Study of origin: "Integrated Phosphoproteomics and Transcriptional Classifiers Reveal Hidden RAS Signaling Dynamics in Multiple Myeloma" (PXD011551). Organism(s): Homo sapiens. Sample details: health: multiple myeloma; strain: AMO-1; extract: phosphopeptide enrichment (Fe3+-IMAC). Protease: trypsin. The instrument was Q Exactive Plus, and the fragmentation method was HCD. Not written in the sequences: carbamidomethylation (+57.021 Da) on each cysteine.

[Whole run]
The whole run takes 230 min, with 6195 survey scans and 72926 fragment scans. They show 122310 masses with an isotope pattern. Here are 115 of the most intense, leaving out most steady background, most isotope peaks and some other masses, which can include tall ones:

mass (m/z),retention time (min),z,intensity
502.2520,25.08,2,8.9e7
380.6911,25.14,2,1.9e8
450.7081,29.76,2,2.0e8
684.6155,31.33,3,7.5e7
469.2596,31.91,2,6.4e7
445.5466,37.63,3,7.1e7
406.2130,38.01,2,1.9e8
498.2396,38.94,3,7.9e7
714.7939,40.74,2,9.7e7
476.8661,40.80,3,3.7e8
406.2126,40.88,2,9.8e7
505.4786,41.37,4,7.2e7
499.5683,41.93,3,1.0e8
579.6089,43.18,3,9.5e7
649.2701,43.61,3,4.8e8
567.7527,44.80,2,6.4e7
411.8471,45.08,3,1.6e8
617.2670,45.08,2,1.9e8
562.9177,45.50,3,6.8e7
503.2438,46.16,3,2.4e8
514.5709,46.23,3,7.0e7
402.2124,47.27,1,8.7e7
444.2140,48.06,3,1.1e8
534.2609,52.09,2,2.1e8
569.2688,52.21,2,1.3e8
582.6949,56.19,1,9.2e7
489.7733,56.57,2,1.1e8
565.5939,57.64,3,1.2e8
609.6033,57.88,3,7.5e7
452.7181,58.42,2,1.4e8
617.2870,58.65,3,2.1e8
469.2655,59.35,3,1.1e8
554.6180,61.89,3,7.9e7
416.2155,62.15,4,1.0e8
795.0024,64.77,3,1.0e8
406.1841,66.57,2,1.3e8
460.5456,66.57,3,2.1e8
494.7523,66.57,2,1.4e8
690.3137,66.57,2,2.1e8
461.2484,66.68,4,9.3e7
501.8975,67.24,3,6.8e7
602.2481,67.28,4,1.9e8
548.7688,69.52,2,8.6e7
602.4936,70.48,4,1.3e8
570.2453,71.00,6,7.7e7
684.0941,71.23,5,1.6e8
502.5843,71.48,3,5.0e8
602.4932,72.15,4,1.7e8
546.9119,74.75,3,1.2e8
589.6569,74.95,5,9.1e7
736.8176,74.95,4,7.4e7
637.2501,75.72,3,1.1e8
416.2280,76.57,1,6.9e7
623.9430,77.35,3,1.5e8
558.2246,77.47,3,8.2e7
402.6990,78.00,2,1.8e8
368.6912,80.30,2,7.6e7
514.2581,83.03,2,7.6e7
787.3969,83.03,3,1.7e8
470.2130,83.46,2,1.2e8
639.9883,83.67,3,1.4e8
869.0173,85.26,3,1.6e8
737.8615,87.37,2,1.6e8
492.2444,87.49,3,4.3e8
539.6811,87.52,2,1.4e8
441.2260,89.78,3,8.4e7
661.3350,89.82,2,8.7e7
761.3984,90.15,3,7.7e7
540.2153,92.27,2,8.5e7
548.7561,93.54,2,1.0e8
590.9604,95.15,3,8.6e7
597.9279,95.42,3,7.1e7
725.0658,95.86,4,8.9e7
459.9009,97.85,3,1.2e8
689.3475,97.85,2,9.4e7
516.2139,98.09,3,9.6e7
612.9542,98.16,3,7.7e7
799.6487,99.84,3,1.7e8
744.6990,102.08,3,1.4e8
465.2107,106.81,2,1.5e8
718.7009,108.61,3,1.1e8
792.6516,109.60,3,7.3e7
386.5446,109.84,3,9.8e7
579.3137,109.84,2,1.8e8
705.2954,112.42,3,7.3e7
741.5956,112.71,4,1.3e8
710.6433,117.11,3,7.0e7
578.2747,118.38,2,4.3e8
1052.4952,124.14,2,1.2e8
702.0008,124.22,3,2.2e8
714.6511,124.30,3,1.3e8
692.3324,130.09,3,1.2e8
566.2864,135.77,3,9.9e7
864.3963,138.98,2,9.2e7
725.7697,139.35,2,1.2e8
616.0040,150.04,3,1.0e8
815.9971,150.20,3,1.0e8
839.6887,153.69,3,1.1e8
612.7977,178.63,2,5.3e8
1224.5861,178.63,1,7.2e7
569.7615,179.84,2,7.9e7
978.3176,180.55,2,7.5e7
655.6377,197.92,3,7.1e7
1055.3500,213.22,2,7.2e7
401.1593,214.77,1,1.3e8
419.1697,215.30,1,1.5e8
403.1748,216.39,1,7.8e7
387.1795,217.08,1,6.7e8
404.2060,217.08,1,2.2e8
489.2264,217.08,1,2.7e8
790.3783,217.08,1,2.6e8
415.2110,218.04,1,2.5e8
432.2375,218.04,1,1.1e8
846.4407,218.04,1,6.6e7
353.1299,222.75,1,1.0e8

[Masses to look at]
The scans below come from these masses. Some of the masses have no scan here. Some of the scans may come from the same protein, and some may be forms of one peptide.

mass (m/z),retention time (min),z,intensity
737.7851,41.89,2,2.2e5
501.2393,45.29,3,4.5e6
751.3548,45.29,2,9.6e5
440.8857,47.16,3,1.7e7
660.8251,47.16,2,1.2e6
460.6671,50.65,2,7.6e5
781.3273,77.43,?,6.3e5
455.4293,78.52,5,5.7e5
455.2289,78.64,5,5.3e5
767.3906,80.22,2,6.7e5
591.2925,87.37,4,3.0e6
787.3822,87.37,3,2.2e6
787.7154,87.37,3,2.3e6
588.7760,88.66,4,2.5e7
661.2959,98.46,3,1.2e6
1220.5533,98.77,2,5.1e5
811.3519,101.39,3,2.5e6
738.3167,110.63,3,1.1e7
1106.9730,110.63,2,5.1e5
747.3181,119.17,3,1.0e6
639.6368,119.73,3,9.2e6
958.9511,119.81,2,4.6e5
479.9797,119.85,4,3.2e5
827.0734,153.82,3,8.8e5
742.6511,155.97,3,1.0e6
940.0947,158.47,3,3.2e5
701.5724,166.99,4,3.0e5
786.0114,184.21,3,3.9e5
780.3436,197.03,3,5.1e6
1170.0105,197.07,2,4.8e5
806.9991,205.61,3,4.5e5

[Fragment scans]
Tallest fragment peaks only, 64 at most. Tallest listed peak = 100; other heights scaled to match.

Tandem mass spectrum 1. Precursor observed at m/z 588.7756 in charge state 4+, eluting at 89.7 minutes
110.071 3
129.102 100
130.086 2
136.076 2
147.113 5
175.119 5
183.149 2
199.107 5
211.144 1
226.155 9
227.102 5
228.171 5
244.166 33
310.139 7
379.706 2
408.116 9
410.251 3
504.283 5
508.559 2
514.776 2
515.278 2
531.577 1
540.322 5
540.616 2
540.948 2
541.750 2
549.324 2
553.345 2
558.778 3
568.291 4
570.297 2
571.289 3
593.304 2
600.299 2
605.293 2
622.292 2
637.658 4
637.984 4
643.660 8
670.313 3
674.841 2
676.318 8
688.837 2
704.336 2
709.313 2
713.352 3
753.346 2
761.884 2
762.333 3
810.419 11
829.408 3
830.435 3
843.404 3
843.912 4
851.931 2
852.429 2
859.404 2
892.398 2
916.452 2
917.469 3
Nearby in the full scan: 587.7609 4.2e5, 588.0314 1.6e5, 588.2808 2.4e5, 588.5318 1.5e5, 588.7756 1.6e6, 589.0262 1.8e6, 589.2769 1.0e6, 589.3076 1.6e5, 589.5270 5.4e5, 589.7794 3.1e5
Potential peptides:
- VKPET(+79.97)PPRQSHSGSIS(+79.97)PYPK: 0.75
- VKPET(+79.97)PPRQSHSGS(+79.97)ISPYPK: 0.15
- VKPET(+79.97)PPRQSHS(+79.97)GSISPYPK: 0.05
Same sequence; the site is what is uncertain.
Source protein: Serine/arginine repetitive matrix protein 2 (SRRM2, Q9UQ35)
Labelled peaks (first sequence): H immonium = 110.071; y1-18 = 129.102; y1-17 = 130.086; Y immonium = 136.076; y1 = 147.113; b2-17 = 211.144; y2-18 = 226.155; b2 = 228.171; y2 = 244.166; internal-PET(+79.97) = 408.116; y4 = 504.283; y11-98(2+) = 571.289; y13-18(2+) = 753.346; y14-98(2+) = 761.884; y15-98(2+) = 810.419; y8-98 = 830.435; y15(2+) = 859.404; y9-98 = 917.469

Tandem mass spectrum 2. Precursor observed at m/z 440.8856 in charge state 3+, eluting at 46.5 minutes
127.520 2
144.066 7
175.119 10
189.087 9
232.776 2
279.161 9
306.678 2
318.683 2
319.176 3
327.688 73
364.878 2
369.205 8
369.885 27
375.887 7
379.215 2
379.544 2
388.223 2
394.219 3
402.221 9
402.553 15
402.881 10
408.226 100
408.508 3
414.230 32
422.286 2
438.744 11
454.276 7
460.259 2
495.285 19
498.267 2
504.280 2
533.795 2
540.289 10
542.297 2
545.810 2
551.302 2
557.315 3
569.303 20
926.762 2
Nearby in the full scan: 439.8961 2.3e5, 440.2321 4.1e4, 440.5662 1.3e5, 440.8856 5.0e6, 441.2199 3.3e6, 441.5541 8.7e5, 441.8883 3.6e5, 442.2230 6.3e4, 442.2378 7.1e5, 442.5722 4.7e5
Potential peptides:
- DTLRT(+79.97)PPRER: 0.95
Source protein: Serine/arginine repetitive matrix protein 2 (SRRM2, Q9UQ35)
Labelled peaks: y1 = 175.119; a2 = 189.087; y4(2+) = 279.161; y5-18(2+) = 318.683; y5-17(2+) = 319.176; y5(2+) = 327.688; y6-98(2+) = 369.205; precursor-98(3+) = 408.226; y3 = 460.259; y4-17 = 540.289; y4 = 557.315; b5-98 = 569.303

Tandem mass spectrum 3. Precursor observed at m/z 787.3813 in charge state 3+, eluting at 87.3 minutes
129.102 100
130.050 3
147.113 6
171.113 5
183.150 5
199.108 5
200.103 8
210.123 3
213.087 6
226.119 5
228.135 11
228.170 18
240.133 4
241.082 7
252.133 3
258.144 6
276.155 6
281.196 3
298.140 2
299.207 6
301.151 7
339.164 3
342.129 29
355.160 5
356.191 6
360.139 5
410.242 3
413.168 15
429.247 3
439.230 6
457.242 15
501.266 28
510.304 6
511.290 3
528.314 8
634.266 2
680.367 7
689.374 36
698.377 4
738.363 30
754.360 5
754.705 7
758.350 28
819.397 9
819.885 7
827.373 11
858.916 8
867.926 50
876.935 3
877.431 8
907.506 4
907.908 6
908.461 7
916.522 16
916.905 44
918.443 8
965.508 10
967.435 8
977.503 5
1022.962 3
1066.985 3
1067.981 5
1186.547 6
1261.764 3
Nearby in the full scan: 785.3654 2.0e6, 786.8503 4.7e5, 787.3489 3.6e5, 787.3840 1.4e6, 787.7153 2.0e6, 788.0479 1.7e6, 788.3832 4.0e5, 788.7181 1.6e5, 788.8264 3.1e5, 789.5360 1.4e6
Potential peptides:
- VKAQTPPGPSLSGSKS(+79.97)PCPQEK: 0.90
Source protein: Serine/arginine repetitive matrix protein 2 (SRRM2, Q9UQ35)
Labelled peaks: y1-18 = 129.102; y1 = 147.113; b2 = 228.170; internal-PPG = 252.133; y2-18 = 258.144; y2 = 276.155; b3-18 = 281.196; b3 = 299.207; internal-AQT = 301.151; internal-PGPS = 339.164; internal-PQE = 355.160; b4-17 = 410.242; internal-KAQT = 429.247; y4 = 501.266; b5-18 = 510.304; b5-17 = 511.290; b5 = 528.314; y21(3+) = 754.360; y6 = 758.350; y16-98(2+) = 819.397; y7-98 = 827.373; y17-98(2+) = 867.926; y17-18(2+) = 907.908; y18-98(2+) = 918.443; y18(2+) = 967.435; y19-17(2+) = 1022.962; y20(2+) = 1066.985; y11-98 = 1186.547

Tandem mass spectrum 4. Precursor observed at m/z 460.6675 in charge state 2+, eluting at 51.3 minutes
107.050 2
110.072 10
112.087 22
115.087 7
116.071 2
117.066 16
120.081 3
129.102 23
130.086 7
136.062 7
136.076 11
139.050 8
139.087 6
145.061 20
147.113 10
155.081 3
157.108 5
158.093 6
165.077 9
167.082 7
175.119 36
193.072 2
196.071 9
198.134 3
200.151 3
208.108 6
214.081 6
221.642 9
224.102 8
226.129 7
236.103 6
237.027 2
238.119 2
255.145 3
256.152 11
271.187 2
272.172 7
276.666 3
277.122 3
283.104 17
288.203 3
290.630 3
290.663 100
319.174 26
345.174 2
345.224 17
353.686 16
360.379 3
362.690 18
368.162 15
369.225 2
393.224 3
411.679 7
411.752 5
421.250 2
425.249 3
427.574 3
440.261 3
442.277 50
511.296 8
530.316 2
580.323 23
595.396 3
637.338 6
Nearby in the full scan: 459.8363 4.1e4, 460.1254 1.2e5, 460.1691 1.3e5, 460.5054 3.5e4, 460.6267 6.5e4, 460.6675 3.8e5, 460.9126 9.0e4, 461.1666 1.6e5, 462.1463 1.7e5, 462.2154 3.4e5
Potential peptides:
- SGS(+79.97)S(+79.97)PGLR: 0.98
Source protein: Serine/arginine repetitive matrix protein 2 (SRRM2, Q9UQ35)
Labelled peaks: R-17 immonium = 112.087; a2 = 117.066; b2 = 145.061; y1-18 = 157.108; y1-17 = 158.093; y1 = 175.119; b3-98 = 214.081; y4(2+) = 221.642; y5-98(2+) = 256.152; y2 = 288.203; y3 = 345.224; y7-98(2+) = 368.162; precursor-98(2+) = 411.679; y4-17 = 425.249; y4 = 442.277; y5-98 = 511.296

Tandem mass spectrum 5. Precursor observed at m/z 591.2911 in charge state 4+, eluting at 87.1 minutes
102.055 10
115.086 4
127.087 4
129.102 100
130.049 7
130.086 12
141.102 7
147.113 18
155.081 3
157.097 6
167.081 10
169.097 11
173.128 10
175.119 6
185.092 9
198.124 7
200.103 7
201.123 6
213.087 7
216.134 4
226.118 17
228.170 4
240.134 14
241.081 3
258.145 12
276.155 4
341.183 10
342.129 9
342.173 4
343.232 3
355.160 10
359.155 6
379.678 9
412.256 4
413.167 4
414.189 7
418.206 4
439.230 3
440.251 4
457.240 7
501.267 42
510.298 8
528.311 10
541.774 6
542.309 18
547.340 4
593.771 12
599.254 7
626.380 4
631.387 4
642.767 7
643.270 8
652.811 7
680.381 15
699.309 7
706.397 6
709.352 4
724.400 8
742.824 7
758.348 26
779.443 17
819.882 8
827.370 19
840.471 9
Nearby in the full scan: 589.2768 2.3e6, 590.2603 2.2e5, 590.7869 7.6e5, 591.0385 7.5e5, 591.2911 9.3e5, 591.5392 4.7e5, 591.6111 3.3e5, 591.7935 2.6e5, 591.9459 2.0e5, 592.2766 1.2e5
Potential peptides:
- VKAQTPPGPSLSGSKS(+79.97)PCPQEK with an M+2 precursor: 0.98
Source protein: Serine/arginine repetitive matrix protein 2 (SRRM2, Q9UQ35)
Labelled peaks: E immonium = 102.055; y1-18 = 129.102; y1-17 = 130.086; b3-18(2+) = 141.102; y1 = 147.113; b2 = 228.170; y2-18 = 258.145; y2 = 276.155; internal-PQE = 355.160; y6(2+) = 379.678; y7-98(2+) = 414.189; y4 = 501.267; b5-18 = 510.298; b5 = 528.311; y10(2+) = 599.254; y11(2+) = 642.767; y11(2+) isotope = 643.270; y12(2+) = 699.309; y13(2+) = 742.824; y6 = 758.348; b8 = 779.443; y7-98 = 827.370

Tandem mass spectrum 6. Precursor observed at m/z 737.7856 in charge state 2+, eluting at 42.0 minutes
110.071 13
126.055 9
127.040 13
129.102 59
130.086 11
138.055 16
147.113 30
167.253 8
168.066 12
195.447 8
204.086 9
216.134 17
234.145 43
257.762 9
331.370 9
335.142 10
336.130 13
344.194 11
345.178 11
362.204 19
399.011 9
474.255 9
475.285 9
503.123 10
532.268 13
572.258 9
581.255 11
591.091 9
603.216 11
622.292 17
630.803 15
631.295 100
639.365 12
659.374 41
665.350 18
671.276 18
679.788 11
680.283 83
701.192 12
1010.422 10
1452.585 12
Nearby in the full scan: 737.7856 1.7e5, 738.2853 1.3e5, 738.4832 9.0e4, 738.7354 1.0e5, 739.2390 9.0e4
Potential peptides:
- QSHS(+79.97)ES(+79.97)PSLQSK: 0.98
Source protein: Serine/arginine repetitive matrix protein 2 (SRRM2, Q9UQ35)
Labelled peaks: H immonium = 110.071; y1-18 = 129.102; y1-17 = 130.086; y1 = 147.113; y2-18 = 216.134; y2 = 234.145; b3-17 = 336.130; y3-18 = 344.194; y3-17 = 345.178; y3 = 362.204; y4 = 475.285; y10-98(2+) = 581.255; y6 = 659.374

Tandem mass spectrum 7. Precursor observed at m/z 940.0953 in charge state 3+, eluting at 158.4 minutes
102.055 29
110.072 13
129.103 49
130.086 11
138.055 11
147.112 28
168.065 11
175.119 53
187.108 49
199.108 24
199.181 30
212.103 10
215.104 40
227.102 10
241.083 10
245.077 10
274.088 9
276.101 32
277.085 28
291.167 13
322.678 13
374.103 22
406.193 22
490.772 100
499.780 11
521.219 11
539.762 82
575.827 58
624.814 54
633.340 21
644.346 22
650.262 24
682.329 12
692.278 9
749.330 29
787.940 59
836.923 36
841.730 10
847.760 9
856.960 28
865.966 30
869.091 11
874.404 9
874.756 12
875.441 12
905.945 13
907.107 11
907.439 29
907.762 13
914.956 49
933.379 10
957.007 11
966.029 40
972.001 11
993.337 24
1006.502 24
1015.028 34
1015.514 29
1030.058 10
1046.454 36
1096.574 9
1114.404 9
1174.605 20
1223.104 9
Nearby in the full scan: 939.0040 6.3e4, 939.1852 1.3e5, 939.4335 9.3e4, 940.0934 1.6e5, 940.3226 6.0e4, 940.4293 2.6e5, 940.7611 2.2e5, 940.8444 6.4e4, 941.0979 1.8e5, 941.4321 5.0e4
Potential peptides:
- AGM(+15.99)SSNQSISS(+79.97)PVLDAVPRT(+79.97)PSRER: 0.85
Source protein: Serine/arginine repetitive matrix protein 2 (SRRM2, Q9UQ35)
Labelled peaks: E immonium = 102.055; y1 = 175.119; b3-64 = 212.103; b3 = 276.101; y5(2+) = 322.678; y8-98(2+) = 490.772; y8(2+) = 539.762; y10-98(2+) = 575.827; y10(2+) = 624.814; y11-98(2+) = 633.340; y5 = 644.346; y11(2+) = 682.329; y14-98(2+) = 787.940; y14(2+) = 836.923; precursor-98(3+) = 907.439; y16-98(2+) = 914.956; y22-98(2+) = 1223.104

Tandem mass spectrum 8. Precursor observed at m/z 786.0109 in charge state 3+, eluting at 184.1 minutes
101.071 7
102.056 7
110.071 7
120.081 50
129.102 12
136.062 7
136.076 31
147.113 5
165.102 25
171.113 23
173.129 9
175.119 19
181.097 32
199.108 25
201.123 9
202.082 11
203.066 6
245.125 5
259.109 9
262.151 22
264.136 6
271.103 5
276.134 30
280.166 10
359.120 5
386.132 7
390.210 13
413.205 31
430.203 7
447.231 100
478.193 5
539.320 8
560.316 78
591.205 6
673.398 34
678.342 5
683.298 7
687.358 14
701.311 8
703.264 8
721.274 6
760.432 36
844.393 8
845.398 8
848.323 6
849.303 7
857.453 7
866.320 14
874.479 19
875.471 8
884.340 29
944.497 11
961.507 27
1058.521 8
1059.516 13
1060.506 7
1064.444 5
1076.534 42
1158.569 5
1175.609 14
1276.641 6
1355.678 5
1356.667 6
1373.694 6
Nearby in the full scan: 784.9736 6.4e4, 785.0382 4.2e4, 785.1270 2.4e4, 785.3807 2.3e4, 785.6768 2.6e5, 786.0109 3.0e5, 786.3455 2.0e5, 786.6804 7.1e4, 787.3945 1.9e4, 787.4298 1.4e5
Potential peptides:
- FQSDSS(+79.97)SYPTVDSNSLLGQSR with an M+1 precursor: 0.35
- FQSDS(+79.97)SSYPTVDSNSLLGQSR with an M+1 precursor: 0.35
- FQSDSSS(+79.97)YPTVDSNSLLGQSR with an M+1 precursor: 0.25
Same sequence; the site is what is uncertain.
Source protein: Serine/arginine repetitive matrix protein 2 (SRRM2, Q9UQ35)
Labelled peaks (first sequence): Q immonium = 101.071; F immonium = 120.081; Y immonium = 136.076; internal-LG = 171.113; internal-TV-28 = 173.129; y1 = 175.119; internal-PT-18 = 181.097; internal-PT = 199.108; internal-TV = 201.123; internal-SN = 202.082; internal-SD = 203.066; y2-17 = 245.125; b2-17 = 259.109; y2 = 262.151; b2 = 276.134; y3 = 390.210; internal-PTVD = 413.205; y4-17 = 430.203; y4 = 447.231; b4 = 478.193; y5 = 560.316; y6 = 673.398; y13(2+) = 687.358; b7-98 = 721.274; y7 = 760.432; y8-17 = 857.453; y8 = 874.479; b8-98 = 884.340; y9 = 961.507; y10-18 = 1058.521; y10-17 = 1059.516; y10 = 1076.534; y11-17 = 1158.569; y11 = 1175.609; y12 = 1276.641; y13-17 = 1356.667; y13 = 1373.694

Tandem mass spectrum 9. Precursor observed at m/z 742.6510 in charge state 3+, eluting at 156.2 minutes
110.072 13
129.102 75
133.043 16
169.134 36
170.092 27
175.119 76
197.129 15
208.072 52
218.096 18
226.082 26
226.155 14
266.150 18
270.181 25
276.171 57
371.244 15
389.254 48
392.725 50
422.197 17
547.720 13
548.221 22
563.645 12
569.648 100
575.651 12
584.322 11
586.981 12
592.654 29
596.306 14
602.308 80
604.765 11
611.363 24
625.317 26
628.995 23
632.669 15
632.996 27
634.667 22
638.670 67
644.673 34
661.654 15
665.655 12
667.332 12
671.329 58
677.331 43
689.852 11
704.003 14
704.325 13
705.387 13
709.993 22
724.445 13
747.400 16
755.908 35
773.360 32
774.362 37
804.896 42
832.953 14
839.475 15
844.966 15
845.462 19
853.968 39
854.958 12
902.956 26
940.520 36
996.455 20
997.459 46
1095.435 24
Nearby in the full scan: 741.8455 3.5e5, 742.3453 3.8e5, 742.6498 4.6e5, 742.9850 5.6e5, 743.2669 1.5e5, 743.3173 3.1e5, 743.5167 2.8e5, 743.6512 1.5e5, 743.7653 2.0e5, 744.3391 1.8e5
Potential peptides:
- S(+79.97)SS(+79.97)PVTELASRS(+79.97)PIRQDR: 0.50
- SS(+79.97)S(+79.97)PVTELASRS(+79.97)PIRQDR: 0.20
- S(+79.97)S(+79.97)SPVTELASRS(+79.97)PIRQDR: 0.05
- S(+79.97)SS(+79.97)PVTELAS(+79.97)RSPIRQDR: 0.05
Same sequence; the site is what is uncertain.
Source protein: Serine/arginine repetitive matrix protein 2 (SRRM2, Q9UQ35)
Labelled peaks (first sequence): y1 = 175.119; y6(2+) = 392.725; y10-98(2+) = 584.322; y15(3+) = 602.308; y11(2+) = 689.852; y12-98(2+) = 705.387; precursor-98(3+) = 709.993; y13-98(2+) = 755.908; y13(2+) = 804.896; y15-98(2+) = 853.968; y15(2+) = 902.956

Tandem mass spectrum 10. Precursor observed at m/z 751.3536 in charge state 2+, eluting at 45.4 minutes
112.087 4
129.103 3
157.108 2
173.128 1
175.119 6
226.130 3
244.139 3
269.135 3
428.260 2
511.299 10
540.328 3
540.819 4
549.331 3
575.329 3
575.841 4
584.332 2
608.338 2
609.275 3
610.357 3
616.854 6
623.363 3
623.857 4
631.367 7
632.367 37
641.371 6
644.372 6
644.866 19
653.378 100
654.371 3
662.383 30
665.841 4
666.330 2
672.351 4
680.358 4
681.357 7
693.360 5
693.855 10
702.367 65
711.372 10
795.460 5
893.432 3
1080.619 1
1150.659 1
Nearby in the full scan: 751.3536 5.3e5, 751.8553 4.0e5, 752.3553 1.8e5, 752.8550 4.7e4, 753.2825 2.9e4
Potential peptides:
- TVART(+79.97)PLGQRS(+79.97)R: 0.85
Source protein: Serine/arginine repetitive matrix protein 2 (SRRM2, Q9UQ35)
Labelled peaks: R-17 immonium = 112.087; y1-18 = 157.108; a2 = 173.128; y1 = 175.119; y2-98 = 244.139; b4 = 428.260; b5-98 = 511.299; b5 = 609.275; precursor-98(2+) = 702.367; y7-98 = 795.460; y7 = 893.432

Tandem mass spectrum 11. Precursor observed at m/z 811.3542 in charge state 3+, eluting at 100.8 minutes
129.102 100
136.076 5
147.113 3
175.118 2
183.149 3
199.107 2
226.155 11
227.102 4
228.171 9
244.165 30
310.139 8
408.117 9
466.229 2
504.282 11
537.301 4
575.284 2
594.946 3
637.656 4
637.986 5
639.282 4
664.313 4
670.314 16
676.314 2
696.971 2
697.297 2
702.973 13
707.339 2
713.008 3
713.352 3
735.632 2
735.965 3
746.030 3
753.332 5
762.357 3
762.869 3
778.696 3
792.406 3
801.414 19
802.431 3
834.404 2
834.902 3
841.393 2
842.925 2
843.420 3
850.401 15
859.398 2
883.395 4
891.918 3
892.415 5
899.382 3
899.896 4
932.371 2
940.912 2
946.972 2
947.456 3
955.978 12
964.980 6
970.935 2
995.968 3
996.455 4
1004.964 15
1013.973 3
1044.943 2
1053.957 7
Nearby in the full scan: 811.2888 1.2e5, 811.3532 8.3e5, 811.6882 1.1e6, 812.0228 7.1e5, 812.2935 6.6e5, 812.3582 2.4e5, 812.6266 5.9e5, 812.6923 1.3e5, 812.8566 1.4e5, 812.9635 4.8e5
Potential peptides:
- VKPET(+79.97)PPRQSHS(+79.97)GSIS(+79.97)PYPK: 0.35
- VKPET(+79.97)PPRQS(+79.97)HSGSIS(+79.97)PYPK: 0.20
- VKPET(+79.97)PPRQSHSGS(+79.97)IS(+79.97)PYPK: 0.15
- VKPET(+79.97)PPRQSHS(+79.97)GS(+79.97)ISPYPK: 0.05
Same sequence; the site is what is uncertain.
Source protein: Serine/arginine repetitive matrix protein 2 (SRRM2, Q9UQ35), if the peptide is right
Labelled peaks (first sequence): y1-18 = 129.102; Y immonium = 136.076; y1 = 147.113; y2-18 = 226.155; b2 = 228.171; y2 = 244.165; internal-PET(+79.97) = 408.117; y4 = 504.282; b5-98 = 537.301; y18(3+) = 735.632; y18(3+) isotope = 735.965; precursor-98(3+) = 778.696; y15-98(2+) = 850.401; y15(2+) = 899.382; y16-98(2+) = 940.912; y18-98(2+) = 1053.957

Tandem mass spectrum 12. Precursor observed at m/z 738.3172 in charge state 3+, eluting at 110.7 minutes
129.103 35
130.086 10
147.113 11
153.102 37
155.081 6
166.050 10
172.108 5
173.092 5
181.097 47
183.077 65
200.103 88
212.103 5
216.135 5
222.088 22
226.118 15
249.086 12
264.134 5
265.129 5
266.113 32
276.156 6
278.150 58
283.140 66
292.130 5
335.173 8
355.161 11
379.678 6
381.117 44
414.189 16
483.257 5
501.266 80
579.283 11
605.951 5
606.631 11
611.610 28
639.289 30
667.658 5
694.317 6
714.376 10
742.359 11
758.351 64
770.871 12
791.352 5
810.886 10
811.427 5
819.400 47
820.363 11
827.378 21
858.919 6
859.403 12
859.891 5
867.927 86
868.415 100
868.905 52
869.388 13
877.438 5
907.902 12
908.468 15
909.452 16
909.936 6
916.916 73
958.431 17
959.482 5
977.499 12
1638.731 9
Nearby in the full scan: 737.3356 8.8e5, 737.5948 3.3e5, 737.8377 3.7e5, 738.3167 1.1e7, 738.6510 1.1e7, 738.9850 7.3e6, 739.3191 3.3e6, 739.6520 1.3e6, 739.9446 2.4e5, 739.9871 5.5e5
Against scan 3, the neutral mass is about 147.19 Da lighter. The peaks in common include scan 3's y1, y2, y4 and y6. Moved by the same mass: that scan's b5 to 381.117 (b3 here).
Potential peptides:
- AQT(+79.97)PPGPSLSGSKS(+79.97)PCPQEK: 0.90
Source protein: Serine/arginine repetitive matrix protein 2 (SRRM2, Q9UQ35)
Labelled peaks: y1-18 = 129.103; y1-17 = 130.086; y1 = 147.113; internal-PG = 155.081; a2 = 172.108; b2-17 = 183.077; b2 = 200.103; internal-SK = 216.135; internal-PQ = 226.118; y2 = 276.156; b3-98 = 283.140; internal-PQE = 355.161; y6(2+) = 379.678; b3 = 381.117; y7-98(2+) = 414.189; y4-18 = 483.257; y4 = 501.266; y17(3+) = 611.610; y14-98(2+) = 742.359; y6 = 758.351; y15-98(2+) = 770.871; y14(2+) = 791.352; y16-98(2+) = 819.400; y7-98 = 827.378; y17-98(2+) = 867.927; y17-18(2+) = 907.902; y17(2+) = 916.916; y18-98(2+) = 958.431; y15 = 1638.731

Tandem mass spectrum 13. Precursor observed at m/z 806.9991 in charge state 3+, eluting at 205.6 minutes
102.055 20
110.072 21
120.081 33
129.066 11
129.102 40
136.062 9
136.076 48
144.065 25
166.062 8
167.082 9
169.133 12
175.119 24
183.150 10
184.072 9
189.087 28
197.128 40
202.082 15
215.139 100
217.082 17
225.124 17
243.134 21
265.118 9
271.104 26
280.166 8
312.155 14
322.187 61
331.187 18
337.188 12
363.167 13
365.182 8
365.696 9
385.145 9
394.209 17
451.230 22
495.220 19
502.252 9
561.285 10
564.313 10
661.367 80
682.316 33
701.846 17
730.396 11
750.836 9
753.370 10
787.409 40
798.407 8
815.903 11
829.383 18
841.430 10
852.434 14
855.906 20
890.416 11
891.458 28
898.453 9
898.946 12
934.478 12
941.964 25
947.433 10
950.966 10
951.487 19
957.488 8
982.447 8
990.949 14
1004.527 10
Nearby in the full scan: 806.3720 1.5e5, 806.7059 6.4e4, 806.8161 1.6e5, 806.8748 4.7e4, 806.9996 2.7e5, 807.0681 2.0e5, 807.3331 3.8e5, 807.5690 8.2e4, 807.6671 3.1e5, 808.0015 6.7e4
Potential peptides:
- ELSNS(+79.97)PLRENS(+79.97)FGS(+79.97)PLEFR: 0.80
- ELS(+79.97)NSPLRENS(+79.97)FGS(+79.97)PLEFR: 0.15
Same sequence; the site is what is uncertain.
Source protein: Serine/arginine repetitive matrix protein 2 (SRRM2, Q9UQ35)
Labelled peaks (first sequence): a1 = 102.055; F immonium = 120.081; y1 = 175.119; internal-SN-18 = 184.072; internal-SN = 202.082; a2 = 215.139; b2-18 = 225.124; b2 = 243.134; b3-18 = 312.155; y2 = 322.187; y5(2+) = 331.187; y6-98(2+) = 365.696; y7-98(2+) = 394.209; y3 = 451.230; y4 = 564.313; y5 = 661.367; y6-98 = 730.396; y12-98(2+) = 750.836; y7-98 = 787.409; y14-98(2+) = 855.906; y8-98 = 934.478

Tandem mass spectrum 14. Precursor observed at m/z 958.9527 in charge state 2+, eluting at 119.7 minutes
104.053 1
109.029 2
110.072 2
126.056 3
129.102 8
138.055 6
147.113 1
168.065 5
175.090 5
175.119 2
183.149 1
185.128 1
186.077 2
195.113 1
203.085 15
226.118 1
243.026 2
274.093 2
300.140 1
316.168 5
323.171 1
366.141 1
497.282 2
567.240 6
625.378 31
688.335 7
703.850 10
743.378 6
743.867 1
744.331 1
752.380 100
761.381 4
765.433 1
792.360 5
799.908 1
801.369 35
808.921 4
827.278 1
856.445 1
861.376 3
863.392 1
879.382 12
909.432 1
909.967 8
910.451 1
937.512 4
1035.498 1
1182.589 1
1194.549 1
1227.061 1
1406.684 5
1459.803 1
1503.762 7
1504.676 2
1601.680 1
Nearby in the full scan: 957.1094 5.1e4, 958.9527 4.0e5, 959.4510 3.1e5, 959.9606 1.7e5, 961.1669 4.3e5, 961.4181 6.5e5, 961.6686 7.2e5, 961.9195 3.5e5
Potential peptides:
- MALPPQEDATAS(+79.97)PPRQK: 0.90
Source protein: Serine/arginine repetitive matrix protein 2 (SRRM2, Q9UQ35)
Labelled peaks: M immonium = 104.053; y1-18 = 129.102; y1 = 147.113; a2 = 175.090; internal-AL = 185.128; internal-PP = 195.113; b2 = 203.085; internal-PQ = 226.118; b3 = 316.168; internal-PPQ = 323.171; internal-PPQED = 567.240; y5 = 625.378; y13-98(2+) = 703.850; y13-17(2+) = 744.331; y14-98(2+) = 752.380; y7-98 = 765.433; y14-18(2+) = 792.360; y14(2+) = 801.369; y15-98(2+) = 808.921; precursor-98(2+) = 909.967; y9-98 = 937.512; y9 = 1035.498; b12-98 = 1194.549; y14-98 = 1503.762; y13 = 1504.676

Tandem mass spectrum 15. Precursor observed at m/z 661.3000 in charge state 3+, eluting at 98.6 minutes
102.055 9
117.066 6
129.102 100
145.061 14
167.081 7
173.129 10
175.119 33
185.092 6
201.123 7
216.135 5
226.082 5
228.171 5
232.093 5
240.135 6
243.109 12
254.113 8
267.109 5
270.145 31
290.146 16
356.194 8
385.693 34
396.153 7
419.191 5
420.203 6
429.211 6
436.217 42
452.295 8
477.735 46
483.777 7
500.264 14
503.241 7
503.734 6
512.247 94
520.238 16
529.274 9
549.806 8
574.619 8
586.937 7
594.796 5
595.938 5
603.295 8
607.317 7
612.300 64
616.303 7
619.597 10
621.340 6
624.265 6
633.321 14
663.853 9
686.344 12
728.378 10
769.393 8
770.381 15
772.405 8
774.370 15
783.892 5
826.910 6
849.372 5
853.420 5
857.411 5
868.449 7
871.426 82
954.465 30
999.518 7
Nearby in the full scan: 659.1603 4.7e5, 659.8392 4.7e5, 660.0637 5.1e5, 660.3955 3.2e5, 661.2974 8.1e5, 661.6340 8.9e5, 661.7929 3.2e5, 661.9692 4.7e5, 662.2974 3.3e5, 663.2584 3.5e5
Potential peptides:
- SGSS(+79.97)QELDVKPSASPQER: 0.90
- SGS(+79.97)SQELDVKPSASPQER: 0.05
Same sequence; the site is what is uncertain.
Source protein: Serine/arginine repetitive matrix protein 2 (SRRM2, Q9UQ35)
Labelled peaks (first sequence): E immonium = 102.055; a2 = 117.066; b2 = 145.061; y1 = 175.119; b3 = 232.093; y8(2+) = 436.217; y9(2+) = 500.264; y4-17 = 512.247; y4 = 529.274; y10(2+) = 549.806; y11(2+) = 607.317; y5 = 616.303; y12(2+) = 663.853; y13(2+) = 728.378; y7 = 774.370; y14-17(2+) = 783.892; y15-98(2+) = 826.910; y8-18 = 853.420; y8 = 871.426; y9 = 999.518

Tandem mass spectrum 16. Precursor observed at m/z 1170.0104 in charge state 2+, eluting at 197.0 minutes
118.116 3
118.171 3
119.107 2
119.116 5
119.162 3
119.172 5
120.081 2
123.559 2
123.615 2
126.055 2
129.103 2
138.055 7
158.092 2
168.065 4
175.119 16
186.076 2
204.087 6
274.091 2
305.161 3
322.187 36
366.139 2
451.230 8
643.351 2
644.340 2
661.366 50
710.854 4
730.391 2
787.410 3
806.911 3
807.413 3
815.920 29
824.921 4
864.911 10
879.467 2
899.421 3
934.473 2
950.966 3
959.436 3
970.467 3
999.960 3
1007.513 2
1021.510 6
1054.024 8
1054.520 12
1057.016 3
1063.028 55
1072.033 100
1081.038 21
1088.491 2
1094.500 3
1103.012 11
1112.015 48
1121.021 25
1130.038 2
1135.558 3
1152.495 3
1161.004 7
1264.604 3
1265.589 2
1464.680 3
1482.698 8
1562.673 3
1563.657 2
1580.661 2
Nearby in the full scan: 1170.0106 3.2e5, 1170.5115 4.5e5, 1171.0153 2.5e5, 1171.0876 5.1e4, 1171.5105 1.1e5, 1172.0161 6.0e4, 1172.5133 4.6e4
Potential peptides:
- ELSNS(+79.97)PLRENSFGS(+79.97)PLEFR: 0.95
Source protein: Serine/arginine repetitive matrix protein 2 (SRRM2, Q9UQ35)
Labelled peaks: F immonium = 120.081; y1-17 = 158.092; y1 = 175.119; y2-17 = 305.161; y2 = 322.187; y3 = 451.230; y5-18 = 643.351; y5-17 = 644.340; y5 = 661.366; y12-98(2+) = 710.854; y6-98 = 730.391; y7-98 = 787.410; y14-98(2+) = 815.920; y14(2+) = 864.911; b8-98 = 879.467; y15-98(2+) = 899.421; y8-98 = 934.473; b8-18 = 959.436; y17-98(2+) = 999.960; y9-98 = 1021.510; precursor-98(2+) = 1121.021; y10-98 = 1135.558; precursor-18(2+) = 1161.004; y11-98 = 1264.604; b14-98 = 1580.661

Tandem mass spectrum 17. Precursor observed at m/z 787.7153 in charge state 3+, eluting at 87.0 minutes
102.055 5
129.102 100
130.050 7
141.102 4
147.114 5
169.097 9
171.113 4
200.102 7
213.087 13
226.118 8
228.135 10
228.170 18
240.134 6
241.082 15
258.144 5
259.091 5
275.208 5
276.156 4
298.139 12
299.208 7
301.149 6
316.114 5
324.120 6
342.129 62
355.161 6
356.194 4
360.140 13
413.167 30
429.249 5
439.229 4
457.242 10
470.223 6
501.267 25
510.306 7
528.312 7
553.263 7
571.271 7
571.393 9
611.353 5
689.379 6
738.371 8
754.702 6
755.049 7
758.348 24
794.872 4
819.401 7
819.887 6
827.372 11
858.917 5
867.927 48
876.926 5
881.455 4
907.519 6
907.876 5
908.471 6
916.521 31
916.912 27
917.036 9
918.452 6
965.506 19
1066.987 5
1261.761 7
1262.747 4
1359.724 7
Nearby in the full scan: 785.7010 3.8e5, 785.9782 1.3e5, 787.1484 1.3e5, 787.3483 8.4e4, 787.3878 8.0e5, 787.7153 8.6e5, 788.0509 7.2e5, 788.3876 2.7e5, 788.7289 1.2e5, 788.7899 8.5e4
Potential peptides:
- VKAQTPPGPSLSGSKS(+79.97)PCPQEK with an M+1 precursor: 0.75
- VKAQTPPGPSLS(+79.97)GSKSPCPQEK with an M+1 precursor: 0.05
- VKAQTPPGPSLSGS(+79.97)KSPCPQEK with an M+1 precursor: 0.05
Same sequence; the site is what is uncertain.
Source protein: Serine/arginine repetitive matrix protein 2 (SRRM2, Q9UQ35)
Labelled peaks (first sequence): E immonium = 102.055; y1-18 = 129.102; b3-18(2+) = 141.102; y1 = 147.114; b2 = 228.170; y2-18 = 258.144; y2 = 276.156; b3 = 299.208; internal-AQT = 301.149; internal-PQE = 355.161; internal-KAQT = 429.249; y4 = 501.267; b5-18 = 510.306; b5 = 528.312; y6 = 758.348; y16-98(2+) = 819.401; y7-98 = 827.372; y17-98(2+) = 867.927; b18-98(2+) = 881.455; y17(2+) = 916.912; y18-98(2+) = 918.452; y20(2+) = 1066.987

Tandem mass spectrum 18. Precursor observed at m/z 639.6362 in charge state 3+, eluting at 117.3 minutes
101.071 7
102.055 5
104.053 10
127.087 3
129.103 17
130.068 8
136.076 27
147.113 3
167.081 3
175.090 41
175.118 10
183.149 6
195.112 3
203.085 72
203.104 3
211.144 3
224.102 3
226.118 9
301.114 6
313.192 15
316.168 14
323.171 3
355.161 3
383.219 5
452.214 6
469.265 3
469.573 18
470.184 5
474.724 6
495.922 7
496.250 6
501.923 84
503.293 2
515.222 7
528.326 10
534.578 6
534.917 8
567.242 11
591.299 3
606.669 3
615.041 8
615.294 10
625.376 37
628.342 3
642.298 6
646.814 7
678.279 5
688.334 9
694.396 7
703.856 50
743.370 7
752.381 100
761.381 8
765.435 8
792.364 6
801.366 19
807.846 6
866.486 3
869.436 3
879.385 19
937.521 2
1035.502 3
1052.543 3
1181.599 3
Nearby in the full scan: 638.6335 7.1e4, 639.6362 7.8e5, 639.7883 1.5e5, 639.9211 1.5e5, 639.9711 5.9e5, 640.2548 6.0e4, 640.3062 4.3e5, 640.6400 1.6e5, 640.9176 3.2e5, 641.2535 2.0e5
The same neutral mass as scan 14, at another charge, but 2 min earlier. Recurring here: that scan's b2, b3, y1, y5, y9 and y14(2+).
Potential peptides:
- MALPPQEDATAS(+79.97)PPRQK: 0.99
Source protein: Serine/arginine repetitive matrix protein 2 (SRRM2, Q9UQ35)
Labelled peaks: Q immonium = 101.071; E immonium = 102.055; M immonium = 104.053; y1-18 = 129.103; y1 = 147.113; a2 = 175.090; internal-LP-28 = 183.149; internal-PP = 195.112; b2 = 203.085; internal-LP = 211.144; internal-PQ = 226.118; y5(2+) = 313.192; b3 = 316.168; internal-PPQ = 323.171; internal-PQE = 355.161; y7-98(2+) = 383.219; internal-PPQE = 452.214; y9-98(2+) = 469.265; internal-PQED = 470.184; y4 = 528.326; y14(3+) = 534.578; y14(3+) isotope = 534.917; y10-17(2+) = 567.242; y11-98(2+) = 591.299; y5 = 625.376; y6-98 = 694.396; y13-98(2+) = 703.856; y14-98(2+) = 752.381; y7-98 = 765.435; y6 = 792.364; y14(2+) = 801.366; y8-98 = 866.486; y9-98 = 937.521; y9 = 1035.502; y10-98 = 1052.543; y11-98 = 1181.599

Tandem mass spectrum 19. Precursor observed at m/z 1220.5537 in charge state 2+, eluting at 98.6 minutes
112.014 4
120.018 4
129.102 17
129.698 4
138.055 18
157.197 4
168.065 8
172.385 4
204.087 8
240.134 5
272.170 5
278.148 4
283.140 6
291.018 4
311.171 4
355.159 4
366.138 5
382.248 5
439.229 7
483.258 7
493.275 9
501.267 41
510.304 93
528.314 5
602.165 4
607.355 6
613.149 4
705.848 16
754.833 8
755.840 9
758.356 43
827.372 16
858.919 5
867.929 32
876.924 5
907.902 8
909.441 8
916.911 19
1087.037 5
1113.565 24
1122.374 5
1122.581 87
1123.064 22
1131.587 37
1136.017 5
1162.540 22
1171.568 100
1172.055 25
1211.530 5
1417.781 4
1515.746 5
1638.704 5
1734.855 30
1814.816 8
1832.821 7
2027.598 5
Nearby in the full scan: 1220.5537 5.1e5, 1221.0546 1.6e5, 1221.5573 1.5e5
Compared with scan 12, the neutral mass is about 227.16 Da heavier. The peaks in common include that scan's y4, y6, y15 and y17(2+).
Potential peptides:
- VKAQT(+79.97)PPGPSLSGSKS(+79.97)PCPQEK: 0.90
Source protein: Serine/arginine repetitive matrix protein 2 (SRRM2, Q9UQ35)
Labelled peaks: y1-18 = 129.102; internal-PQE = 355.159; y4-18 = 483.258; y4 = 501.267; b5-98 = 510.304; b6-98 = 607.355; y6 = 758.356; y7-98 = 827.372; y17-98(2+) = 867.929; y17-18(2+) = 907.902; y17(2+) = 916.911; precursor-98(2+) = 1171.568; precursor-18(2+) = 1211.530; b15-98 = 1417.781; b15 = 1515.746; y15 = 1638.704; y17-98 = 1734.855; y17-18 = 1814.816; y17 = 1832.821

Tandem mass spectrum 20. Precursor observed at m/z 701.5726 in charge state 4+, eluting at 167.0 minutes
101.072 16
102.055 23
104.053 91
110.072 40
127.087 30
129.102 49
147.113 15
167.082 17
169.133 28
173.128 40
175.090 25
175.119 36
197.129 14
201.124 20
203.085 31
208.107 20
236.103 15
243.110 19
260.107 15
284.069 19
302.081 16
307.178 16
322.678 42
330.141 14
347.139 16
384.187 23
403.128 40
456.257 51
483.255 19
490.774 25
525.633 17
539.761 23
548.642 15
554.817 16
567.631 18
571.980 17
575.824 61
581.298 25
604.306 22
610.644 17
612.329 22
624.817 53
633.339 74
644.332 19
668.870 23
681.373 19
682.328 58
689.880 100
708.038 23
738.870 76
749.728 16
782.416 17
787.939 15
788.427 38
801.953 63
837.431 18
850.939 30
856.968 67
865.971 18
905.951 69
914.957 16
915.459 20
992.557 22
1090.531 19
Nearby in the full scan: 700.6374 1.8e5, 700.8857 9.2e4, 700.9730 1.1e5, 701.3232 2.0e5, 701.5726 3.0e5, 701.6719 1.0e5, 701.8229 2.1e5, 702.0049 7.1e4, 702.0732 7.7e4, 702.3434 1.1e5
Potential peptides:
- AGMSSNQSISS(+79.97)PVLDAVPRT(+79.97)PSRER with an M+1 precursor: 0.60
- AGMSSNQSIS(+79.97)SPVLDAVPRT(+79.97)PSRER with an M+1 precursor: 0.15
- AGMSSNQSISS(+79.97)PVLDAVPRTPS(+79.97)RER with an M+1 precursor: 0.05
Same sequence; the site is what is uncertain.
Source protein: Serine/arginine repetitive matrix protein 2 (SRRM2, Q9UQ35)
Labelled peaks (first sequence): a2 = 101.072; E immonium = 102.055; M immonium = 104.053; y1 = 175.119; b3 = 260.107; y5(2+) = 322.678; internal-SNQ = 330.141; b4 = 347.139; y8-98(2+) = 490.774; y8(2+) = 539.761; y10-98(2+) = 575.824; y10(2+) = 624.817; y11-98(2+) = 633.339; y11(2+) = 682.328; y12-98(2+) = 689.880; y12(2+) = 738.870; y14-98(2+) = 787.939; y16-98(2+) = 914.957; y16-98(2+) isotope = 915.459

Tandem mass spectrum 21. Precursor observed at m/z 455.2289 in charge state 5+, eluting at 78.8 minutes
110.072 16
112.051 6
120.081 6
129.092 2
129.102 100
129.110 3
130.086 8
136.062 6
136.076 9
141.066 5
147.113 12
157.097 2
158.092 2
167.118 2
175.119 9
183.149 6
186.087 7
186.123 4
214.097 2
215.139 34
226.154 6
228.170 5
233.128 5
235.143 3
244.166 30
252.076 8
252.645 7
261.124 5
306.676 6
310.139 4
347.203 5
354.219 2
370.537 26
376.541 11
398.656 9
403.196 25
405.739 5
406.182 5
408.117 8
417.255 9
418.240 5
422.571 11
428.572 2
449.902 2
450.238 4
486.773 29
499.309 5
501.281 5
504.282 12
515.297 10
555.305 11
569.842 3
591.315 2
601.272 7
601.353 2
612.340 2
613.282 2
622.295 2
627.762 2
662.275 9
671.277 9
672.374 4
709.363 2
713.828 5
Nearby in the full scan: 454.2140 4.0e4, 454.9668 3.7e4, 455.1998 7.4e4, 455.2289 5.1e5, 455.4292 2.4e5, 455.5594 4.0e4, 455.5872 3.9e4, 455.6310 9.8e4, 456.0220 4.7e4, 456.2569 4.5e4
Potential peptides:
- VKPETPPRQSHSGSIS(+79.97)PYPK: 0.50
- VKPETPPRQSHSGS(+79.97)ISPYPK: 0.15
- VKPETPPRQSHS(+79.97)GSISPYPK: 0.10
- VKPETPPRQS(+79.97)HSGSISPYPK: 0.10
Same sequence; the site is what is uncertain.
Source protein: Serine/arginine repetitive matrix protein 2 (SRRM2, Q9UQ35)
Labelled peaks (first sequence): H immonium = 110.072; y1-18 = 129.102; y1-17 = 130.086; Y immonium = 136.076; y1 = 147.113; y2-18 = 226.154; b2 = 228.170; y2 = 244.166; y4(2+) = 252.645; y4 = 504.282; y5 = 671.277

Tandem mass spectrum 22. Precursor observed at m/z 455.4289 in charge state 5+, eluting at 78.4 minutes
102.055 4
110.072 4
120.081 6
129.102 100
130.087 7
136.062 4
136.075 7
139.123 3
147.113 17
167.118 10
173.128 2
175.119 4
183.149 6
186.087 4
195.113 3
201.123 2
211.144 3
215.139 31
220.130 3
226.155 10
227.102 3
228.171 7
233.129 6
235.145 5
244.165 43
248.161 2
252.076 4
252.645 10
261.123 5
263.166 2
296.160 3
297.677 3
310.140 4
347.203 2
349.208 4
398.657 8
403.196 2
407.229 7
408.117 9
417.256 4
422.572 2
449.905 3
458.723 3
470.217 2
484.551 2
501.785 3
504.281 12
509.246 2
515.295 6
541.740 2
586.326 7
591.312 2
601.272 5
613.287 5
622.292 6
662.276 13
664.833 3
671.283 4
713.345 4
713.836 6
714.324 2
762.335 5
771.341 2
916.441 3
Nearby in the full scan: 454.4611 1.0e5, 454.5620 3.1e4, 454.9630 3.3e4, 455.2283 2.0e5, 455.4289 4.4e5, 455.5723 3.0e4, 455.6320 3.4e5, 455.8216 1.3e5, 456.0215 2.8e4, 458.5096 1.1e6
Potential peptides:
- VKPET(+79.97)PPRQSHSGSISPYPK with an M+1 precursor: 0.30
- VKPETPPRQSHSGS(+79.97)ISPYPK with an M+1 precursor: 0.20
- VKPETPPRQSHS(+79.97)GSISPYPK with an M+1 precursor: 0.15
- VKPETPPRQSHSGSIS(+79.97)PYPK with an M+1 precursor: 0.15
Same sequence; the site is what is uncertain.
Source protein: Serine/arginine repetitive matrix protein 2 (SRRM2, Q9UQ35), if the peptide is right
Labelled peaks (first sequence): E immonium = 102.055; H immonium = 110.072; y1-18 = 129.102; y1-17 = 130.087; Y immonium = 136.075; y1 = 147.113; b2-17 = 211.144; y2-18 = 226.155; b2 = 228.171; y2 = 244.165; y4(2+) = 252.645; y5(2+) = 296.160; y3 = 407.229; internal-PET(+79.97) = 408.117; y4 = 504.281; y5 = 591.312; b6-18 = 714.324

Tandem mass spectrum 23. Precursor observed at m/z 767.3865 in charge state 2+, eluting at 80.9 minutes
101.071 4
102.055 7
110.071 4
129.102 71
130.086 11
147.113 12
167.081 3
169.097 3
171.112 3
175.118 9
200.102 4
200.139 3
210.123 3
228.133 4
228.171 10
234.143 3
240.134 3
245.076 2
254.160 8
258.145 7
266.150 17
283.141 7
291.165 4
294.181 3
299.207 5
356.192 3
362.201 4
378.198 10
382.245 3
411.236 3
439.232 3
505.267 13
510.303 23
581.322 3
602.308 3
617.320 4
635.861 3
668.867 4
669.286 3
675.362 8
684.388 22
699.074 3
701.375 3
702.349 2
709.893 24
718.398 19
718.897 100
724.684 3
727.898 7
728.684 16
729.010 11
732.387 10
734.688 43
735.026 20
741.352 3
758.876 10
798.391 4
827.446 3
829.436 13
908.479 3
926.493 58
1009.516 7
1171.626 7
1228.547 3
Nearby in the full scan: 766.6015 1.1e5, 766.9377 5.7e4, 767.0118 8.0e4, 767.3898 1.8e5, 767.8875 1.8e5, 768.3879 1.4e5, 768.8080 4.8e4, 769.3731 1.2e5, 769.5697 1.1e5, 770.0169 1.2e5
Compared with scan 3, the neutral mass is about 826.36 Da lighter. The peaks in common include scan 3's b2, b3 and y1.
Potential peptides:
- VKAQT(+79.97)PPGPSLSGSK: 0.99
Source protein: Serine/arginine repetitive matrix protein 2 (SRRM2, Q9UQ35)
Labelled peaks: Q immonium = 101.071; y1-18 = 129.102; y1-17 = 130.086; y1 = 147.113; b2 = 228.171; y2 = 234.143; internal-LSG-18 = 240.134; internal-LSG = 258.145; y3 = 291.165; b3 = 299.207; y4 = 378.198; y11-98(2+) = 505.267; b5-98 = 510.303; y14-98(2+) = 668.867; y7 = 675.362; precursor-98(2+) = 718.398; y8 = 732.387; precursor-17(2+) = 758.876; y9 = 829.436; y10-18 = 908.479; y10 = 926.493

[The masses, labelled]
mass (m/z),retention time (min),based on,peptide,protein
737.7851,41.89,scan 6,QSHS(+79.97)ES(+79.97)PSLQSK,SRRM2
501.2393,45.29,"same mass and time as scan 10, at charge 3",TVART(+79.97)PLGQRS(+79.97)R,SRRM2
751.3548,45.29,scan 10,TVART(+79.97)PLGQRS(+79.97)R,SRRM2
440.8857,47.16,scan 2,DTLRT(+79.97)PPRER,SRRM2
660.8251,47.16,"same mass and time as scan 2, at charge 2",DTLRT(+79.97)PPRER,SRRM2
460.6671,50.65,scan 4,SGS(+79.97)S(+79.97)PGLR,SRRM2
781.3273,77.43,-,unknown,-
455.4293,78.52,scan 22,VKPET(+79.97)PPRQSHSGSISPYPK with an M+1 precursor (only a guess),"SRRM2, if the peptide is right"
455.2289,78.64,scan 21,VKPETPPRQSHSGSIS(+79.97)PYPK (site uncertain),SRRM2
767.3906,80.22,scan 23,VKAQT(+79.97)PPGPSLSGSK,SRRM2
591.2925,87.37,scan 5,VKAQTPPGPSLSGSKS(+79.97)PCPQEK with an M+2 precursor,SRRM2
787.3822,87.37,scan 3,VKAQTPPGPSLSGSKS(+79.97)PCPQEK,SRRM2
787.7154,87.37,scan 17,VKAQTPPGPSLSGSKS(+79.97)PCPQEK with an M+1 precursor (site uncertain),SRRM2
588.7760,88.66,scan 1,VKPET(+79.97)PPRQSHSGSIS(+79.97)PYPK (site uncertain),SRRM2
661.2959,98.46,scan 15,SGSS(+79.97)QELDVKPSASPQER (site uncertain),SRRM2
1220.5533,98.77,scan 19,VKAQT(+79.97)PPGPSLSGSKS(+79.97)PCPQEK,SRRM2
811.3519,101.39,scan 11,VKPET(+79.97)PPRQSHS(+79.97)GSIS(+79.97)PYPK (only a guess),"SRRM2, if the peptide is right"
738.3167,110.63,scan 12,AQT(+79.97)PPGPSLSGSKS(+79.97)PCPQEK,SRRM2
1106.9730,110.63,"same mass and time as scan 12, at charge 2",AQT(+79.97)PPGPSLSGSKS(+79.97)PCPQEK,SRRM2
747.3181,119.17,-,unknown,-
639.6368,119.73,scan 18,MALPPQEDATAS(+79.97)PPRQK,SRRM2
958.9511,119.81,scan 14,MALPPQEDATAS(+79.97)PPRQK,SRRM2
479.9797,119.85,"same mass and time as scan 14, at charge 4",MALPPQEDATAS(+79.97)PPRQK,SRRM2
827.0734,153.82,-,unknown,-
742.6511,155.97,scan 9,S(+79.97)SS(+79.97)PVTELASRS(+79.97)PIRQDR (site uncertain),SRRM2
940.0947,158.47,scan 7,AGM(+15.99)SSNQSISS(+79.97)PVLDAVPRT(+79.97)PSRER,SRRM2
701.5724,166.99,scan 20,AGMSSNQSISS(+79.97)PVLDAVPRT(+79.97)PSRER with an M+1 precursor (site uncertain),SRRM2
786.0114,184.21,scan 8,FQSDSS(+79.97)SYPTVDSNSLLGQSR with an M+1 precursor (site uncertain),SRRM2
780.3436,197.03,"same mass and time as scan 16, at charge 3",ELSNS(+79.97)PLRENSFGS(+79.97)PLEFR,SRRM2
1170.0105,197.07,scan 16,ELSNS(+79.97)PLRENSFGS(+79.97)PLEFR,SRRM2
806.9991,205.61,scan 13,ELSNS(+79.97)PLRENS(+79.97)FGS(+79.97)PLEFR (site uncertain),SRRM2

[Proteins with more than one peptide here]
- Scans 1, 2, 3, 4, 5, 6, 7, 8, 9, 10, 12, 13, 14, 15, 16, 17, 18, 19, 20, 21 and 23: 14 peptides of Serine/arginine repetitive matrix protein 2 (SRRM2, Q9UQ35). These scans cover residues 979-1020, 1078-1089, 1101-1118, 1138-1158, 1168-1184, 1204-1213, 1316-1334, 1394-1418, 1441-1448 and 1527-1556 of its 2752 residues. Scans 11 and 22 may belong here too.